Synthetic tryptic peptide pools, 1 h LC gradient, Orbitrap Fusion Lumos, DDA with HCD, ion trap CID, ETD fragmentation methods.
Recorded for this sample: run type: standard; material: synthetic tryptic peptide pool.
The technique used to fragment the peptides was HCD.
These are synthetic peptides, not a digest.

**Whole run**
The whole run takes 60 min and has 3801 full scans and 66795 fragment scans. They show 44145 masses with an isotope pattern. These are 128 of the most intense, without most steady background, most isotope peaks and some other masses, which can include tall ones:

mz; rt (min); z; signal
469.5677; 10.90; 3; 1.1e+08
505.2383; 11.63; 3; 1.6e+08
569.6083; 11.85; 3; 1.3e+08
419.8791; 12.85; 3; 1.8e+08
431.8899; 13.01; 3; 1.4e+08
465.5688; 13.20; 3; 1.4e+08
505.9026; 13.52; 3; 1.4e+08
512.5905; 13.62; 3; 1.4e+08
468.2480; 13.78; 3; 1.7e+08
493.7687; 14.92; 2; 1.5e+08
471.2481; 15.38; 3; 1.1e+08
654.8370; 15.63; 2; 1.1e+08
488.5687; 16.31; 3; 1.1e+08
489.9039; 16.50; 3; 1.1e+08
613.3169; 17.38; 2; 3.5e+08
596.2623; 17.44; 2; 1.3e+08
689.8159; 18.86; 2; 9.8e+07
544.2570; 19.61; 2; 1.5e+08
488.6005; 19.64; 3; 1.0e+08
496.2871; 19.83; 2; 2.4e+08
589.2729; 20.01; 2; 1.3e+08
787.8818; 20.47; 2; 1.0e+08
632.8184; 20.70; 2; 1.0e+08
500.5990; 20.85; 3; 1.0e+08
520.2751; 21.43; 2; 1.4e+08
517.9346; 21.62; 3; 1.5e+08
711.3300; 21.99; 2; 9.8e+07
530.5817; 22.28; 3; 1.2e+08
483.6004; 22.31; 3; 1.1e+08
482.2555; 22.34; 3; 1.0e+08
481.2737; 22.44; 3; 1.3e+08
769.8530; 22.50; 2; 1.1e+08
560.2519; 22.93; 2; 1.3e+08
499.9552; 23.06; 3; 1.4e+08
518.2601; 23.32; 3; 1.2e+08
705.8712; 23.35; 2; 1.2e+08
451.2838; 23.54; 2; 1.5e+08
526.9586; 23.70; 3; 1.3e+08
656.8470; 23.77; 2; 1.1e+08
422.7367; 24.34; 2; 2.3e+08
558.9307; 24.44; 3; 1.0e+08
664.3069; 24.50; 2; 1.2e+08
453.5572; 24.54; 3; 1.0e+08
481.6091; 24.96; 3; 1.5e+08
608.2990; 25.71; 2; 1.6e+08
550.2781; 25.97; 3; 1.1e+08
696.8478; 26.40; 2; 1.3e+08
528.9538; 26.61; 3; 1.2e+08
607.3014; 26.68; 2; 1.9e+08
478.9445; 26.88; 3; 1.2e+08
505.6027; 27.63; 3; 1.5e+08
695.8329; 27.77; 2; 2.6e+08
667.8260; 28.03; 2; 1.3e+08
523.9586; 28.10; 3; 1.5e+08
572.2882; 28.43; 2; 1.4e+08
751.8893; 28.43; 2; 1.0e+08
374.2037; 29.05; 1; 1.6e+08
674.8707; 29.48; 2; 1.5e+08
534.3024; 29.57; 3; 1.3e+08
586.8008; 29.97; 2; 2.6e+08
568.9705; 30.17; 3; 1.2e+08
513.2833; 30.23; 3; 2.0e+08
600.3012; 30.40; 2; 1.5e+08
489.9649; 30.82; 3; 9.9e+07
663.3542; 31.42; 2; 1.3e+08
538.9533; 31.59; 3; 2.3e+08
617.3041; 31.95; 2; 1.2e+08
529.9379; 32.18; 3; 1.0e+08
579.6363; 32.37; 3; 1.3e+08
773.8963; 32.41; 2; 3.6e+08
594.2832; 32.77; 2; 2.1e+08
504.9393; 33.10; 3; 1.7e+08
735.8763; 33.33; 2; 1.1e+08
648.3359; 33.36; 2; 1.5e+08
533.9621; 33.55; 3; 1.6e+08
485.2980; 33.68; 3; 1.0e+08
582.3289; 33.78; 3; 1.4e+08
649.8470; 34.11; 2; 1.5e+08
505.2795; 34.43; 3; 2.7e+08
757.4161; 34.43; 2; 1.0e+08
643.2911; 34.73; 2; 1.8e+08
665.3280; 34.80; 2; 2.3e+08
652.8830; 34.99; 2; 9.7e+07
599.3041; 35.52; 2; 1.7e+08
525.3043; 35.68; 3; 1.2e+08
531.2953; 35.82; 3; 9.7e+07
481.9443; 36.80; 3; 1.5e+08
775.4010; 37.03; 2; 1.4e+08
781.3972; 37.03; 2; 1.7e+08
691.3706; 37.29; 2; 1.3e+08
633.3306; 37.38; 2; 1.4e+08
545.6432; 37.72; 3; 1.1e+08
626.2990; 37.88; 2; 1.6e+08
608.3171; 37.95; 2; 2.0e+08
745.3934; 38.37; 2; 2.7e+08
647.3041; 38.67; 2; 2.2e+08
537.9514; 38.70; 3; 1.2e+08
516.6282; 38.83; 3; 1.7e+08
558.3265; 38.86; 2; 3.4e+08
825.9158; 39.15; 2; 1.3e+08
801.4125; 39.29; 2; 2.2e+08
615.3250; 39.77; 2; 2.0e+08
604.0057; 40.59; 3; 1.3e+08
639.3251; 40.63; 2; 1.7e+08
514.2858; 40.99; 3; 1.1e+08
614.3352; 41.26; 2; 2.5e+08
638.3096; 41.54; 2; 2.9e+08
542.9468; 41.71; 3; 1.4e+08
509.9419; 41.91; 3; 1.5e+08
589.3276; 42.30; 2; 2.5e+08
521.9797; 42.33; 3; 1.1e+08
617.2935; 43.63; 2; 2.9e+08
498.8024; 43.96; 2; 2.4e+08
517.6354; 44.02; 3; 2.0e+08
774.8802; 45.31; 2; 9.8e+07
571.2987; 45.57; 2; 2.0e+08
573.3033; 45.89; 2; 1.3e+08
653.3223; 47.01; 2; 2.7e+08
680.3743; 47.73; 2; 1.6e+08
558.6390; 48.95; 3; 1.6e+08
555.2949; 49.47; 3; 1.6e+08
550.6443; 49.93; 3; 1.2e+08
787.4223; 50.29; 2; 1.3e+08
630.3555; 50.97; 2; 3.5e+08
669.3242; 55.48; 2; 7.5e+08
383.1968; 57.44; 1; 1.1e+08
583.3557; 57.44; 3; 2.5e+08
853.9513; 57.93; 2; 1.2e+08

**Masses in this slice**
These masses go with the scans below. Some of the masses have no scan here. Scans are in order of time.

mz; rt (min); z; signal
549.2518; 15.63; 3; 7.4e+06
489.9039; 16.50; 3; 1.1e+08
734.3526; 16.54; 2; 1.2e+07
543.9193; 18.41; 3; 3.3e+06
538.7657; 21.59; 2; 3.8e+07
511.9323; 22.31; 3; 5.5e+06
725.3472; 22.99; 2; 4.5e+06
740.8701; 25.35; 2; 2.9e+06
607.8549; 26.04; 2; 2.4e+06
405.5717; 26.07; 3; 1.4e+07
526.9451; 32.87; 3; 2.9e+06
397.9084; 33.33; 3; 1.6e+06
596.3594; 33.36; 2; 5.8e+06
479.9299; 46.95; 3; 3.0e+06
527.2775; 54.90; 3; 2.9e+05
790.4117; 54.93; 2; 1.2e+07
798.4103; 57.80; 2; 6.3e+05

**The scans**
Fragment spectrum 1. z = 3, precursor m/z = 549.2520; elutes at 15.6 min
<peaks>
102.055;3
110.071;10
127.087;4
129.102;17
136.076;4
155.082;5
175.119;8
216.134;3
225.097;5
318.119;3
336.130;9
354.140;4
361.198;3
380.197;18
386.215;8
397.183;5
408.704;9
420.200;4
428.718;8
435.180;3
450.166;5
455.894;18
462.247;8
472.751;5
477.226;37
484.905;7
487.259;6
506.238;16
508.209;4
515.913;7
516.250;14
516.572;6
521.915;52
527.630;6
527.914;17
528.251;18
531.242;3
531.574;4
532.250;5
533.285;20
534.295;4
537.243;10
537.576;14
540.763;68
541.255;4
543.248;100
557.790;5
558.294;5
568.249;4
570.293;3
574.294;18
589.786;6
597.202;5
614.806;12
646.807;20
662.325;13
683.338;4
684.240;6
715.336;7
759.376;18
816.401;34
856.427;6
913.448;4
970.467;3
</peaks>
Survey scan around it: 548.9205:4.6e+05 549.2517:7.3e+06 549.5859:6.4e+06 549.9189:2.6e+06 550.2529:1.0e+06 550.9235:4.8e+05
Best hit: ESHNM[Oxidation]SKGPEATWR
Probability: 0.99
Peak identities: 543.248 prec-H2O+++; 477.226 y12+++; 816.401 y7+; 646.807 y11++; 533.285 y4+; 759.376 y6+; 380.197 y6++; 528.251 prec-CH4SO+++ isotope; 527.914 prec-CH4SO+++; 506.238 y13+++; 662.325 y5+; 614.806 y11-CH4SO++; 110.071 immonium H; 408.704 y7++; 336.130 b3-H2O+; 462.247 y3+; 175.119 y1+; 715.336 y12++; 684.240 b6-H2O+; 589.786 y10++; 155.082 int. GP; 558.294 y10-CH4SO++ isotope; 225.097 int. SH; 557.790 y10-CH4SO++; 472.751 y8++; 534.295 y4+ isotope; 683.338 y12-CH4SO++; 354.140 b3+; 127.087 int. GP-CO; 216.134 int. SK; 435.180 b8-H2O++; 361.198 y2+; 102.055 a1+

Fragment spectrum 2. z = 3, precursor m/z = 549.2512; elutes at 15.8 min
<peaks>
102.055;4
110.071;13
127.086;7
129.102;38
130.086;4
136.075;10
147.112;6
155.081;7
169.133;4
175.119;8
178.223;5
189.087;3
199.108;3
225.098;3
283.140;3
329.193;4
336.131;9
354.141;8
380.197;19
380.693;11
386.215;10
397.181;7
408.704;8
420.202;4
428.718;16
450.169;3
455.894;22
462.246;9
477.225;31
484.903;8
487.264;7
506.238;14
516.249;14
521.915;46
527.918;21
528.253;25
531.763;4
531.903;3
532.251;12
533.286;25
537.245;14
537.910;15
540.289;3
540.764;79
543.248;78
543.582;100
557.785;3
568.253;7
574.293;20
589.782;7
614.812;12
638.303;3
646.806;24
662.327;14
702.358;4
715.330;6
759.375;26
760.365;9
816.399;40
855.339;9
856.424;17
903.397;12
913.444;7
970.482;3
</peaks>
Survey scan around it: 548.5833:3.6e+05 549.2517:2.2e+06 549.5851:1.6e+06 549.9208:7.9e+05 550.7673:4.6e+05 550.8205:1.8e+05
The same precursor as scan 1 and at about the same time. The peaks in common include scan 1's y6++, y7+, y7++, y10++, y11++, y12++, y12+++ and y13+++.
Best hit: ESHNM[Oxidation]SKGPEATWR
Probability: 0.99
Peak identities: 543.582 prec-NH3+++; 543.248 prec-H2O+++; 816.399 y7+; 477.225 y12+++; 759.375 y6+; 533.286 y4+; 528.253 prec-CH4SO+++ isotope; 646.806 y11++; 527.918 prec-CH4SO+++; 380.197 y6++; 506.238 y13+++; 662.327 y5+; 110.071 immonium H; 614.812 y11-CH4SO++; 380.693 y6++ isotope; 336.131 b3-H2O+; 462.246 y3+; 760.365 y6+ isotope; 408.704 y7++; 175.119 y1+; 354.141 b3+; 155.081 int. GP; 127.086 int. GP-CO; 589.782 y10++; 715.330 y12++; 102.055 a1+; 189.087 a2+; 450.169 b4-H2O+; 557.785 y10-CH4SO++; 638.303 y11-NH3++; 225.098 int. SH

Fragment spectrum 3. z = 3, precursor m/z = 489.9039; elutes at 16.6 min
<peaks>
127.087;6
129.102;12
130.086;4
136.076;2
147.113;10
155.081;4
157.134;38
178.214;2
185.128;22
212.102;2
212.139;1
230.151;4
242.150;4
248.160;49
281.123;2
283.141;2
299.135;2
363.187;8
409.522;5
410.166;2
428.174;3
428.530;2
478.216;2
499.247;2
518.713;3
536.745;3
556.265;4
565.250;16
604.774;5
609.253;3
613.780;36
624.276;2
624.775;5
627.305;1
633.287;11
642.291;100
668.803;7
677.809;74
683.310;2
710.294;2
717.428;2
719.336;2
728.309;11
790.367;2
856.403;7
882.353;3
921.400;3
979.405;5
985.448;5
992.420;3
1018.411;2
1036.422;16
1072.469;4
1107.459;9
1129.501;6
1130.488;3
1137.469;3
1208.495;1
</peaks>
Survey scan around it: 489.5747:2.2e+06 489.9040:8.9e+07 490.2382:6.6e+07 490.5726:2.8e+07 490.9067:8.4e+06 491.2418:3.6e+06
Best hit: LAGPGSEKYSDDTK
Probability: 0.99
Peak identities: 642.291 y12++; 677.809 y13++; 248.160 y2+; 157.134 a2+; 613.780 y11++; 185.128 b2+; 565.250 y5+; 129.102 y1-H2O+; 633.287 y12-H2O++; 728.309 y6+; 147.113 y1+; 363.187 y3+; 856.403 y7+; 668.803 y13-H2O++; 1129.501 y10+; 127.087 int. GP-CO; 985.448 y8+; 604.774 y11-H2O++; 409.522 y11+++; 230.151 y2-H2O+; 155.081 int. GP; 130.086 y1-NH3+; 242.150 b3+; 1072.469 y9+; 536.745 y9++; 1130.488 y10+ isotope; 499.247 int. PGSEK; 428.530 y12+++; 299.135 int. GPGS; 478.216 y4+; 136.076 immonium Y; 710.294 y6-H2O+; 283.141 int. AGPG; 212.102 int. GPG

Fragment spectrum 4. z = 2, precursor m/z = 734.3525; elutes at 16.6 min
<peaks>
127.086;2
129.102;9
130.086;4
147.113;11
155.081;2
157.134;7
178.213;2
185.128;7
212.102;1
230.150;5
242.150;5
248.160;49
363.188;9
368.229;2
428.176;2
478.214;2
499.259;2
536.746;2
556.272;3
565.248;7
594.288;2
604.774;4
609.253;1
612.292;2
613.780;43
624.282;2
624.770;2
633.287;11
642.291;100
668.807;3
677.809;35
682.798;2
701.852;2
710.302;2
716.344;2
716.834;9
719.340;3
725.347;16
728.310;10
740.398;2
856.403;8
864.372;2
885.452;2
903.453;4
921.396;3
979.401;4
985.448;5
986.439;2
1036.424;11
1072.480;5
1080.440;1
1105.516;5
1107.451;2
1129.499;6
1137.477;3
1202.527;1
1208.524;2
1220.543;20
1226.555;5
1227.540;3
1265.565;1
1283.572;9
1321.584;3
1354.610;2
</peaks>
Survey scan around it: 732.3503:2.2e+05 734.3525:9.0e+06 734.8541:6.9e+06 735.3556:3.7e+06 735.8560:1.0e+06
Same neutral mass as scan 3, in a different charge state and at about the same time. Shared peaks include scan 3's y7+, y8+, y9+, y9++, y10+, y11++, y12++ and y13++.
Best hit: LAGPGSEKYSDDTK
Probability: 0.99
Peak identities: 642.291 y12++; 248.160 y2+; 613.780 y11++; 677.809 y13++; 1220.543 b12+; 725.347 prec-H2O++; 147.113 y1+; 633.287 y12-H2O++; 728.310 y6+; 129.102 y1-H2O+; 1283.572 y12+; 363.188 y3+; 856.403 y7+; 185.128 b2+; 565.248 y5+; 157.134 a2+; 1129.499 y10+; 1226.555 y11+; 985.448 y8+; 1072.480 y9+; 242.150 b3+; 230.150 y2-H2O+; 1105.516 b11+; 604.774 y11-H2O++; 903.453 b9+; 130.086 y1-NH3+; 668.807 y13-H2O++; 1227.540 y11+ isotope; 1321.584 b13+; 478.214 y4+; 986.439 y8+ isotope; 155.081 int. GP; 1354.610 y13+; 710.302 y6-H2O+; 740.398 b8+; 594.288 b7-H2O+; 536.746 y9++; 885.452 b9-H2O+; 127.086 int. GP-CO; 212.102 int. GPG; 1202.527 b12-H2O+; 1265.565 y12-H2O+

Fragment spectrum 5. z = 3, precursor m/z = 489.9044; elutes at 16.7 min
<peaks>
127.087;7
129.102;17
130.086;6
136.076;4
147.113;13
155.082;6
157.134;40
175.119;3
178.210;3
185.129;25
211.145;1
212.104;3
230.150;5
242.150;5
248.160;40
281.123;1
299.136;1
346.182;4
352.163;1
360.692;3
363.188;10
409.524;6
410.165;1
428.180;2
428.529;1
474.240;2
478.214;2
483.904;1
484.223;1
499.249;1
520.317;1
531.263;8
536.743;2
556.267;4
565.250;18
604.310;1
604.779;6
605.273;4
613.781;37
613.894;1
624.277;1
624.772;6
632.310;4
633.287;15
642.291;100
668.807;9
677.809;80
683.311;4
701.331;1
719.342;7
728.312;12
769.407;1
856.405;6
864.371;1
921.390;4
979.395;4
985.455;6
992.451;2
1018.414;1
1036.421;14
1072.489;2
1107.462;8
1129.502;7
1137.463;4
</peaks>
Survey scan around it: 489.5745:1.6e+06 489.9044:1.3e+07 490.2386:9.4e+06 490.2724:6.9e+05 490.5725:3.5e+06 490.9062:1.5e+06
The same neutral mass as scan 4, in a different charge state and at about the same time. Shared peaks include scan 4's y7+, y8+, y9+, y9++, y10+, y11++, y12++ and y13++.
Best hit: LAGPGSEKYSDDTK
Probability: 0.99
Peak identities: 642.291 y12++; 677.809 y13++; 248.160 y2+; 157.134 a2+; 613.781 y11++; 185.129 b2+; 565.250 y5+; 129.102 y1-H2O+; 633.287 y12-H2O++; 147.113 y1+; 728.312 y6+; 363.188 y3+; 668.807 y13-H2O++; 1129.502 y10+; 127.087 int. GP-CO; 604.779 y11-H2O++; 856.405 y7+; 130.086 y1-NH3+; 155.082 int. GP; 985.455 y8+; 409.524 y11+++; 230.150 y2-H2O+; 242.150 b3+; 136.076 immonium Y; 605.273 y11-NH3++; 212.104 int. GPG; 536.743 y9++; 1072.489 y9+; 478.214 y4+; 499.249 int. PGSEK; 428.529 y12+++; 484.223 prec-NH3+++; 299.136 int. GPGS; 483.904 prec-H2O+++

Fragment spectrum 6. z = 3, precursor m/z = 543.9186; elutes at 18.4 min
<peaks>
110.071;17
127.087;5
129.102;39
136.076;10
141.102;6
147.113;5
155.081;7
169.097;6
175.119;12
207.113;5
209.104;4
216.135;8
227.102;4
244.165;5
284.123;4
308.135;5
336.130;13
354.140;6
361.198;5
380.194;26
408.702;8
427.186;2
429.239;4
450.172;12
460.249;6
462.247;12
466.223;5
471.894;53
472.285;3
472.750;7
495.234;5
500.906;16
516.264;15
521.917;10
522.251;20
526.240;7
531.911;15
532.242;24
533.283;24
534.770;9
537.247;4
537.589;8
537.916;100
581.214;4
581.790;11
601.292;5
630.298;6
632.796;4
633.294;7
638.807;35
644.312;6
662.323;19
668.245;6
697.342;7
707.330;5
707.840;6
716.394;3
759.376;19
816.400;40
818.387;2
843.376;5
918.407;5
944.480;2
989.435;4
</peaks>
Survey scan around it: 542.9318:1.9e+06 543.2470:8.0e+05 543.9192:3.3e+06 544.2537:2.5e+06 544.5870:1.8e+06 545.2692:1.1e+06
Relative to scan 2, this peptide measures about 16.00 Da lighter. Shared peaks include that scan's y1+, y3+, y4+, y5+, y6+, y6++, y7+ and y7++. Shifted by that mass, divided by the ion's charge: that scan's y10++ to 581.790, y11++ to 638.807, y12++ to 707.330, y12+++ to 471.894, y13+++ to 500.906.
Best hit: ESHNMSKGPEATWR
Probability: 0.99
Peak identities: 537.916 prec-H2O+++; 471.894 y12+++; 816.400 y7+; 638.807 y11++; 380.194 y6++; 533.283 y4+; 759.376 y6+; 662.323 y5+; 110.071 immonium H; 500.906 y13+++; 516.264 y9++; 336.130 b3-H2O+; 462.247 y3+; 450.172 b4-H2O+; 175.119 y1+; 581.790 y10++; 216.135 int. SK; 408.702 y7++; 155.081 int. GP; 472.750 y8++; 644.312 y5-H2O+; 630.298 y11-NH3++; 668.245 b6-H2O+; 354.140 b3+; 707.840 y12++ isotope; 707.330 y12++; 127.087 int. GP-CO; 361.198 y2+; 581.214 b5-H2O+; 227.102 int. PE; 284.123 int. GPE; 427.186 b8-H2O++

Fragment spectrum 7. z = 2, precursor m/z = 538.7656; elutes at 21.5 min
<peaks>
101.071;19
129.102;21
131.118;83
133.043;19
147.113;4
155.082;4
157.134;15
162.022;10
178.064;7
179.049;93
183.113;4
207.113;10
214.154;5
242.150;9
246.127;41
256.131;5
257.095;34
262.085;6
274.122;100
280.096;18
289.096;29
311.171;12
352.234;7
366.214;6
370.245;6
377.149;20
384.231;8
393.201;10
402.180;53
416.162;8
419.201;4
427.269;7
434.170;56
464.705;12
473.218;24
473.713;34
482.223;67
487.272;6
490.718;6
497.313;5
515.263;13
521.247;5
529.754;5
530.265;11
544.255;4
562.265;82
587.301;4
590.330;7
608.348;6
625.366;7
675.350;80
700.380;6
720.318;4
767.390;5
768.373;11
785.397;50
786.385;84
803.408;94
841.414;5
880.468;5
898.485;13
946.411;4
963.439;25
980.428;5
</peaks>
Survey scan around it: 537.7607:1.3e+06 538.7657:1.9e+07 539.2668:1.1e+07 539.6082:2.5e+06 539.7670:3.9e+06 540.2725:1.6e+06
Best hit: LC[Carbamidomethyl]QLKGPTC[Carbamidomethyl]
Probability: 0.99
Peak identities: 274.122 b2+; 803.408 y7+; 179.049 y1+; 786.385 y7-NH3+; 562.265 y5+; 675.350 y6+; 482.223 y8++; 434.170 y4+; 402.180 b3+; 785.397 y7-H2O+; 246.127 a2+; 473.713 y8-NH3++; 289.096 int. C[Carbamidomethyl]Q; 963.439 y8+; 473.218 y8-H2O++; 377.149 y3+; 133.043 immonium C(cam); 101.071 immonium Q; 280.096 y2+; 515.263 b4+; 898.485 b8+; 393.201 y7-H2O++; 242.150 int. QL; 416.162 y4-H2O+; 427.269 int. QLKG; 370.245 int. QLK; 487.272 a4+; 262.085 y2-H2O+; 700.380 b6+; 256.131 int. GPT; 214.154 int. QL-CO; 880.468 b8-H2O+; 544.255 y5-H2O+; 946.411 y8-NH3+; 155.082 int. GP

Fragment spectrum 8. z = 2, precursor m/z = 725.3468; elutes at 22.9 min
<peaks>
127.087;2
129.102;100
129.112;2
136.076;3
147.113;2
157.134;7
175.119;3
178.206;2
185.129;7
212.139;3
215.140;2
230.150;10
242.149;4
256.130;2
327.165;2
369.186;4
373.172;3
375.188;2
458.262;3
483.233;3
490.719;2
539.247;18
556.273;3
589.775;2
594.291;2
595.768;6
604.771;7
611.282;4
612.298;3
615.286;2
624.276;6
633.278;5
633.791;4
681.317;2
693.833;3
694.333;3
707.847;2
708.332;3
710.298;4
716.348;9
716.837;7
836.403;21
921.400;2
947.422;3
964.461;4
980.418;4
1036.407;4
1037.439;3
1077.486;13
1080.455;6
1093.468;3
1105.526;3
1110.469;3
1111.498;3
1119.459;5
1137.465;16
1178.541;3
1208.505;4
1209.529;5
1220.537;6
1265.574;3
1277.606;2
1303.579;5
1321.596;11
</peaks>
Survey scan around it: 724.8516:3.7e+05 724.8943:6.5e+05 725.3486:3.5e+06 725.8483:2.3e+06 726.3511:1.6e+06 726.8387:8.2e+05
Compared with scan 3, the neutral mass is about 18.01 Da lighter. The peaks in common include scan 3's b2+, b3+ and y1+. Moved by the same mass, divided by the ion's charge: that scan's y2+ to 230.150, y6+ to 710.298, y10+ to 1111.498, y11++ to 604.771, y12++ to 633.278.
Best hit: LAGPGSEKYSDDT[Dehydrated]K
Probability: 0.90
Peak identities: 129.102 y1-H2O+; 230.150 y2+; 716.348 prec-H2O++; 185.129 b2+; 716.837 prec-NH3++; 604.771 y11++; 157.134 a2+; 624.276 y12-H2O++; 595.768 y11-H2O++; 1220.537 b12+; 633.278 y12++; 1303.579 b13+; 1209.529 y11+ isotope; 242.149 b3+; 1208.505 y11+; 710.298 y6+; 1265.574 y12+; 1093.468 y10-H2O+; 1105.526 b11+; 212.139 y2-H2O+; 1037.439 y9-NH3+; 136.076 immonium Y; 612.298 b7+; 1111.498 y10+; 327.165 y3-H2O+; 147.113 y1+; 594.291 b7-H2O+

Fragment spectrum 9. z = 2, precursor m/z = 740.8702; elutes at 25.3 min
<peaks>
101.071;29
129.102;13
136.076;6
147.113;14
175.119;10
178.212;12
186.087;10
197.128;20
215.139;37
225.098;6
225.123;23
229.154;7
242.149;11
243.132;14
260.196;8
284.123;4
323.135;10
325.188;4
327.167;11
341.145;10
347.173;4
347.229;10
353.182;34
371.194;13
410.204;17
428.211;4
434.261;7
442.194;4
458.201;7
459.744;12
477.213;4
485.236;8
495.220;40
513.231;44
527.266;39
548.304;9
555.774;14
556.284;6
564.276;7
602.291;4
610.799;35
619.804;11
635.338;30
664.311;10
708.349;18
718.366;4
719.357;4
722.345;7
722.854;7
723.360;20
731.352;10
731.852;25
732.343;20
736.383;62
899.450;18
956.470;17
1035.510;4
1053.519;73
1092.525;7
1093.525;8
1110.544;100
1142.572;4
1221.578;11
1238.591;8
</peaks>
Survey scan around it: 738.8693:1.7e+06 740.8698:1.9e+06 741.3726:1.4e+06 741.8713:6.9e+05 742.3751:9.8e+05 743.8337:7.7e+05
Best hit: ELQGPGYTSNSSLK
Probability: 0.99
Peak identities: 1110.544 y11+; 1053.519 y10+; 736.383 y7+; 527.266 y10++; 215.139 a2+; 610.799 y12-H2O++; 353.182 b3-H2O+; 635.338 y6+; 101.071 immonium Q; 731.852 prec-H2O++; 225.123 b2-H2O+; 732.343 prec-H2O++ isotope; 899.450 y8+; 410.204 b4-H2O+; 956.470 y9+; 147.113 y1+; 243.132 b2+; 555.774 y11++; 129.102 y1-H2O+; 371.194 b3+; 619.804 y12++; 242.149 int. LQ; 186.087 int. QG; 347.229 y3+; 548.304 y5+; 1238.591 y12+; 260.196 y2+; 1093.525 y11-NH3+; 434.261 y4+; 564.276 b6-H2O+; 1092.525 y11-H2O+; 136.076 immonium Y; 556.284 y11++ isotope; 428.211 b4+; 1035.510 y10-H2O+; 719.357 y7-NH3+; 718.366 y7-H2O+

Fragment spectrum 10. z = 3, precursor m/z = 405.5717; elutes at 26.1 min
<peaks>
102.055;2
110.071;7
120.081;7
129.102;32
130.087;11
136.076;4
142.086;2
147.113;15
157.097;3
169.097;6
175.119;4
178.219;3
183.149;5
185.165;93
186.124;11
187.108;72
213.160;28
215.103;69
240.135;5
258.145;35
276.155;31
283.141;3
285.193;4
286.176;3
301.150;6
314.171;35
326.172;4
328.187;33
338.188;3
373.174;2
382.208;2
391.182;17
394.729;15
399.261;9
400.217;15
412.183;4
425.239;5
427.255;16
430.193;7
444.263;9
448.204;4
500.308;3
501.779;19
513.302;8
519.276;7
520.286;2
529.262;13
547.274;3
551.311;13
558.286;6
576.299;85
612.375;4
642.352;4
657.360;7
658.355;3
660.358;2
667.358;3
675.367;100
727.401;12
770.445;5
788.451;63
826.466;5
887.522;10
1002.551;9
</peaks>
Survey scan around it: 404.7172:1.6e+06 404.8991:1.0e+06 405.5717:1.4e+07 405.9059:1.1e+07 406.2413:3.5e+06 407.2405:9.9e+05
Best hit: IVDVIVGKDEK
Probability: 0.99
Peak identities: 675.367 y6+; 185.165 a2+; 576.299 y5+; 187.108 int. VD-CO; 215.103 int. VD; 788.451 y7+; 314.171 int. VDV; 258.145 y2-H2O+; 328.187 b3+; 129.102 y1-H2O+; 276.155 y2+; 213.160 b2+; 501.779 y9++; 391.182 y3+; 427.255 b4+; 394.729 y7++; 400.217 int. VGKD; 147.113 y1+; 551.311 y10++; 130.087 y1-NH3+; 186.124 int. GK; 887.522 y8+; 399.261 a4+; 1002.551 y9+; 444.263 y8++; 657.360 y6-H2O+; 519.276 y4+; 430.193 int. GKDE; 301.150 int. GKD; 558.286 y5-H2O+; 770.445 y7-H2O+; 285.193 int. VGK; 658.355 y6-H2O+ isotope; 338.188 y6++; 157.097 int. VG; 520.286 y4+ isotope; 102.055 immonium E; 373.174 y3-H2O+

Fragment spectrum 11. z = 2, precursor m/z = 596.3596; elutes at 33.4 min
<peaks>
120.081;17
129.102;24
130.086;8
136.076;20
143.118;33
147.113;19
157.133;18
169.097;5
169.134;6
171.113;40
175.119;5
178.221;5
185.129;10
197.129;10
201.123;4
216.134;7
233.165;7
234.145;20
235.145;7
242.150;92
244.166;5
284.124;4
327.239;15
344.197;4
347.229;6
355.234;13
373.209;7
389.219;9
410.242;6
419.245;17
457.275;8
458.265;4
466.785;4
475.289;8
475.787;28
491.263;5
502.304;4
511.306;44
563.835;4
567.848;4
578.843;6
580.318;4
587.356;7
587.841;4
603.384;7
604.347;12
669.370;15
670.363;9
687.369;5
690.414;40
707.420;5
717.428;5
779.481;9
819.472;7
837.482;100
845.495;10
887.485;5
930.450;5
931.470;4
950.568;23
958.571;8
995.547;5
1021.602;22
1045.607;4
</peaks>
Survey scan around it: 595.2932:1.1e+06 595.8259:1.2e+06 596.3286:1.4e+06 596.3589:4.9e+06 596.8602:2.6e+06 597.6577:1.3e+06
Best hit: GLAIFSKQISK
Probability: 0.99
Peak identities: 837.482 y7+; 242.150 b3+; 511.306 y9++; 690.414 y6+; 171.113 b2+; 143.118 a2+; 475.787 y8++; 129.102 y1-H2O+; 950.568 y8+; 1021.602 y9+; 234.145 y2+; 147.113 y1+; 157.133 int. LA-CO; 120.081 immonium F; 419.245 y7++; 327.239 a4+; 355.234 b4+; 845.495 b8+; 185.129 int. LA; 130.086 y1-NH3+; 958.571 b9+; 475.289 y4+; 457.275 y4-H2O+; 587.356 prec-H2O++; 603.384 y5+; 235.145 y2+ isotope; 819.472 y7-H2O+; 216.134 y2-H2O+; 410.242 y7-H2O++; 347.229 y3+; 717.428 b7+; 491.263 int. FSKQ; 567.848 y10++; 458.265 y4-NH3+; 1045.607 b10+; 502.304 b5+; 587.841 prec-NH3++; 344.197 int. SKQ; 466.785 y8-H2O++; 201.123 int. IS

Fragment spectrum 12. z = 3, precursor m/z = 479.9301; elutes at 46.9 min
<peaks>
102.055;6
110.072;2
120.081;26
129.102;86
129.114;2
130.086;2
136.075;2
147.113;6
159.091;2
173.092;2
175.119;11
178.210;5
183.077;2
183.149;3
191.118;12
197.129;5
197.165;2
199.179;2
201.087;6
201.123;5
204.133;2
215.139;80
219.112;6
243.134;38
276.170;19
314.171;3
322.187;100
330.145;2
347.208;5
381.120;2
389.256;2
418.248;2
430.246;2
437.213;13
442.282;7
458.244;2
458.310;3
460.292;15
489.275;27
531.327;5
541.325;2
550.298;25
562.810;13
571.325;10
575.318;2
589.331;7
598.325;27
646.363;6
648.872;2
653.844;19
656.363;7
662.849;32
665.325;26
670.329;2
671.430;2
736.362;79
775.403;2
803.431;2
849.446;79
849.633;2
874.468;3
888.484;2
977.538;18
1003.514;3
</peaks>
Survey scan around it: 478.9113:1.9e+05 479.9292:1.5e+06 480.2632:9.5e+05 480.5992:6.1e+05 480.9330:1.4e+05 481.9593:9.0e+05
Best hit: LEAFKLADLDFR
Probability: 0.99
Peak identities: 322.187 y2+; 215.139 a2+; 736.362 y6+; 849.446 y7+; 243.134 b2+; 662.849 y11++; 489.275 y8++; 598.325 y10++; 120.081 immonium F; 665.325 y5+; 550.298 y4+; 653.844 y11-H2O++; 276.170 int. FK; 977.538 y8+; 460.292 int. AFKL; 562.810 y9++; 437.213 y3+; 175.119 y1+; 571.325 b5-H2O+; 589.331 b5+; 102.055 immonium E; 219.112 y3++; 201.087 int. EA; 347.208 int. AFK; 314.171 b3+; 173.092 int. EA-CO; 183.077 int. EA-H2O; 888.484 b8+; 129.114 immonium R; 389.256 int. FKL

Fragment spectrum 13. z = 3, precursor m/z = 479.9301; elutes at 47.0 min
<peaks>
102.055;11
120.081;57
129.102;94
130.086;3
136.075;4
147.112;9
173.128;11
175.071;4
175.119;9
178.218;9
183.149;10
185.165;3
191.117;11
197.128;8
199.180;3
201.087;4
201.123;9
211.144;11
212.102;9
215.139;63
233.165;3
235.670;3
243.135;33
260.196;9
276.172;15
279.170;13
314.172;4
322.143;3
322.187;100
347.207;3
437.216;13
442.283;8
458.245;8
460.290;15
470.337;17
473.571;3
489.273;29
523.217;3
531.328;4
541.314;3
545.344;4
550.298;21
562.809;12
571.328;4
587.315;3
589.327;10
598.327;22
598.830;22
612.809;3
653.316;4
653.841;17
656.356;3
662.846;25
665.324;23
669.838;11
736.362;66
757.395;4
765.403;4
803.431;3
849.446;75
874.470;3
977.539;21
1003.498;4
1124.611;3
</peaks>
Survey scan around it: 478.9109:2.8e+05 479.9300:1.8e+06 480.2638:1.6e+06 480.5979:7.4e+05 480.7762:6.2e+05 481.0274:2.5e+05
The same precursor as scan 12 and at about the same time. The peaks in common include scan 12's y5+, y6+, y7+, y8+, y8++, y9++, y10++ and y11++.
Best hit: LEAFKLADLDFR
Probability: 0.99
Peak identities: 322.187 y2+; 849.446 y7+; 736.362 y6+; 215.139 a2+; 120.081 immonium F; 243.135 b2+; 489.273 y8++; 662.846 y11++; 665.324 y5+; 598.830 y10++ isotope; 598.327 y10++; 550.298 y4+; 977.539 y8+; 653.841 y11-H2O++; 276.172 int. FK; 460.290 int. AFKL; 437.216 y3+; 562.809 y9++; 102.055 immonium E; 589.327 b5+; 175.119 y1+; 314.172 b3+; 571.328 b5-H2O+; 201.087 int. EA; 347.207 int. AFK; 1124.611 y9+

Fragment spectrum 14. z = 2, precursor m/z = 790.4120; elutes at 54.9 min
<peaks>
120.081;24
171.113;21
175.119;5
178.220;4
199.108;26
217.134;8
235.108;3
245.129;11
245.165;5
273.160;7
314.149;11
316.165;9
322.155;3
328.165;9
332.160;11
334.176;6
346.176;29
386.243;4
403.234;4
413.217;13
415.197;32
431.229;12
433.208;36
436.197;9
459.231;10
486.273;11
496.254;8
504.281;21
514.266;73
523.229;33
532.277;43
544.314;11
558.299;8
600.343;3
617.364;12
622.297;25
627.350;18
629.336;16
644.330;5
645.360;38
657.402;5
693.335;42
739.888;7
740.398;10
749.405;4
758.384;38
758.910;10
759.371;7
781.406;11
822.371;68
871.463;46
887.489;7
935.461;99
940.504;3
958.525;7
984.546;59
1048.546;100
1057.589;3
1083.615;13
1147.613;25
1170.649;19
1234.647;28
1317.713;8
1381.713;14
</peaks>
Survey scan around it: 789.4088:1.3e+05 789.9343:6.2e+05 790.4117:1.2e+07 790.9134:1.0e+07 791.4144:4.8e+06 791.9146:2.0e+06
Best hit: TPFSVIIEAVSNM[Oxidation]R
Probability: 0.99
Peak identities: 1048.546 y9+; 935.461 y8+; 514.266 b5-H2O+; 822.371 y7+; 984.546 y9-CH4SO+; 871.463 y8-CH4SO+; 532.277 b5+; 693.335 y6+; 758.384 y7-CH4SO+; 645.360 b6+; 433.208 b4+; 523.229 y4+; 415.197 b4-H2O+; 346.176 b3+; 1234.647 y11+; 199.108 b2+; 622.297 y5+; 1147.613 y10+; 120.081 immonium F; 171.113 a2+; 504.281 a5+; 1170.649 y11-CH4SO+; 627.350 b6-H2O+; 629.336 y6-CH4SO+; 1381.713 y12+; 1083.615 y10-CH4SO+; 431.229 int. PFSV; 617.364 a6+; 781.406 prec-H2O++; 332.160 int. PFS; 544.314 int. PFSVI; 314.149 int. PFS-H2O; 245.129 int. PF; 459.231 y8-H2O++; 740.398 y13++ isotope; 328.165 b3-H2O+; 316.165 int. FSV-H2O; 436.197 y3+; 217.134 int. PF-CO; 1317.713 y12-CH4SO+; 558.299 y5-CH4SO+; 887.489 b8+; 958.525 b9+; 739.888 y13++; 334.176 int. FSV; 657.402 int. PFSVII; 175.119 y1+; 322.155 y2+; 1057.589 b10+; 235.108 int. FS

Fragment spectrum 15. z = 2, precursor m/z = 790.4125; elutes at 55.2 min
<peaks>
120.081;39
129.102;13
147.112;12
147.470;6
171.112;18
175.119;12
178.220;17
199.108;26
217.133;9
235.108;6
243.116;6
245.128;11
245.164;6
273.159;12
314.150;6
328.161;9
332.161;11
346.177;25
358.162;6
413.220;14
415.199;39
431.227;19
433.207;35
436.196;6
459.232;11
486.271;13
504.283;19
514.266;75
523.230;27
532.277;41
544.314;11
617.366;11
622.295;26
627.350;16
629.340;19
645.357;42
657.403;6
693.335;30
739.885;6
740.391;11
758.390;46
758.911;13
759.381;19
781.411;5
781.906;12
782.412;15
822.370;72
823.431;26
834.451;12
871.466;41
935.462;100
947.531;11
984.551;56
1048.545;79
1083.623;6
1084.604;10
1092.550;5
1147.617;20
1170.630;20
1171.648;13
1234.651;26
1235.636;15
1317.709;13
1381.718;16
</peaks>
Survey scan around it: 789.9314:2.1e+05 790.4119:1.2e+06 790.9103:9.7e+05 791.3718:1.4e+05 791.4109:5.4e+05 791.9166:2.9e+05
The same precursor as scan 14 and at about the same time. Recurring here: scan 14's y6+, y7+, y8+, y9+, y10+, y11+, y12+ and y13++.
Best hit: TPFSVIIEAVSNM[Oxidation]R
Probability: 0.99
Peak identities: 935.462 y8+; 1048.545 y9+; 514.266 b5-H2O+; 822.370 y7+; 984.551 y9-CH4SO+; 758.390 y7-CH4SO+; 645.357 b6+; 871.466 y8-CH4SO+; 532.277 b5+; 120.081 immonium F; 415.199 b4-H2O+; 433.207 b4+; 693.335 y6+; 523.230 y4+; 1234.651 y11+; 622.295 y5+; 199.108 b2+; 346.177 b3+; 1147.617 y10+; 629.340 y6-CH4SO+; 504.283 a5+; 759.381 y7-CH4SO+ isotope; 431.227 int. PFSV; 171.112 a2+; 1381.718 y12+; 627.350 b6-H2O+; 1235.636 y11+ isotope; 782.412 prec-NH3++ isotope; 1317.709 y12-CH4SO+; 781.906 prec-NH3++; 175.119 y1+; 459.232 y8-H2O++; 617.366 a6+; 245.128 int. PF; 332.161 int. PFS; 544.314 int. PFSVI; 217.133 int. PF-CO; 328.161 b3-H2O+; 436.196 y3+; 739.885 y13++; 235.108 int. FS; 314.150 int. PFS-H2O; 1083.623 y10-CH4SO+; 657.403 int. PFSVII; 781.411 prec-H2O++

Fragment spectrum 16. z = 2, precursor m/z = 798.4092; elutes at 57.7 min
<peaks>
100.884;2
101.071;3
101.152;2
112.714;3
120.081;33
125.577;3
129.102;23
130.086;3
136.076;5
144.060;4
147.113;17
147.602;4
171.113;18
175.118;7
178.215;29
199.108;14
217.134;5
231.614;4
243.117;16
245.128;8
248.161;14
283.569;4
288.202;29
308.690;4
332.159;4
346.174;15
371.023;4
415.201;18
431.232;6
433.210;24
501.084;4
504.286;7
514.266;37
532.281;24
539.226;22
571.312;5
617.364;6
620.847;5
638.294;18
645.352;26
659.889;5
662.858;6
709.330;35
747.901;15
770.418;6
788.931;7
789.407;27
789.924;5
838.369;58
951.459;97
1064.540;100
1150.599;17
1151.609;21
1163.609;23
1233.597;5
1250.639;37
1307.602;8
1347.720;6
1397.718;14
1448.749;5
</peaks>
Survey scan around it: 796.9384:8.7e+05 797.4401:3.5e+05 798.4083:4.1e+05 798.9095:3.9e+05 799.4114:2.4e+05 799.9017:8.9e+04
Against scan 15, the neutral mass is about 15.99 Da heavier. Shared peaks include that scan's b2+, b3+, b4+, b5+, b6+ and y1+. Shifted by that mass: scan 15's y4+ to 539.226, y5+ to 638.294, y6+ to 709.330, y7+ to 838.369, y8+ to 951.459.
Best hit: TPFSVIIEAVSNM[Dioxidation]R
Probability: 0.85
Close rivals: something else (confidence 0.15)
Peak identities: 1064.540 y9+; 951.459 y8+; 838.369 y7+; 1250.639 y11+; 514.266 b5-H2O+; 709.330 y6+; 120.081 immonium F; 789.407 prec-H2O++; 645.352 b6+; 532.281 b5+; 433.210 b4+; 1163.609 y10+; 539.226 y4+; 638.294 y5+; 171.113 a2+; 415.201 b4-H2O+; 346.174 b3+; 1397.718 y12+; 199.108 b2+; 245.128 int. PF; 175.118 y1+; 504.286 a5+; 431.232 int. PFSV; 617.364 a6+; 217.134 int. PF-CO; 1233.597 y11-NH3+; 332.159 int. PFS

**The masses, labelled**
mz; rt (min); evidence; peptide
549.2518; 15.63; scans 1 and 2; ESHNM[Oxidation]SKGPEATWR
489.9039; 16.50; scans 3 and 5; LAGPGSEKYSDDTK
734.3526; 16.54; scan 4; LAGPGSEKYSDDTK
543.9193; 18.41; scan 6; ESHNMSKGPEATWR
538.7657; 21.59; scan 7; LC[Carbamidomethyl]QLKGPTC[Carbamidomethyl]
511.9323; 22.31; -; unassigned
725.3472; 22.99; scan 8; LAGPGSEKYSDDT[Dehydrated]K
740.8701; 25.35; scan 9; ELQGPGYTSNSSLK
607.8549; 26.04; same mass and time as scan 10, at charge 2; IVDVIVGKDEK
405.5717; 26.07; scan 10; IVDVIVGKDEK
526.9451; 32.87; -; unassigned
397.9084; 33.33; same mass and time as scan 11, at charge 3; GLAIFSKQISK
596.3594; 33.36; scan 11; GLAIFSKQISK
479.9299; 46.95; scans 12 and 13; LEAFKLADLDFR
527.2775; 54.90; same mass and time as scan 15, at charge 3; TPFSVIIEAVSNM[Oxidation]R
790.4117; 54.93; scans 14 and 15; TPFSVIIEAVSNM[Oxidation]R
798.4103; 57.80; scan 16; TPFSVIIEAVSNM[Dioxidation]R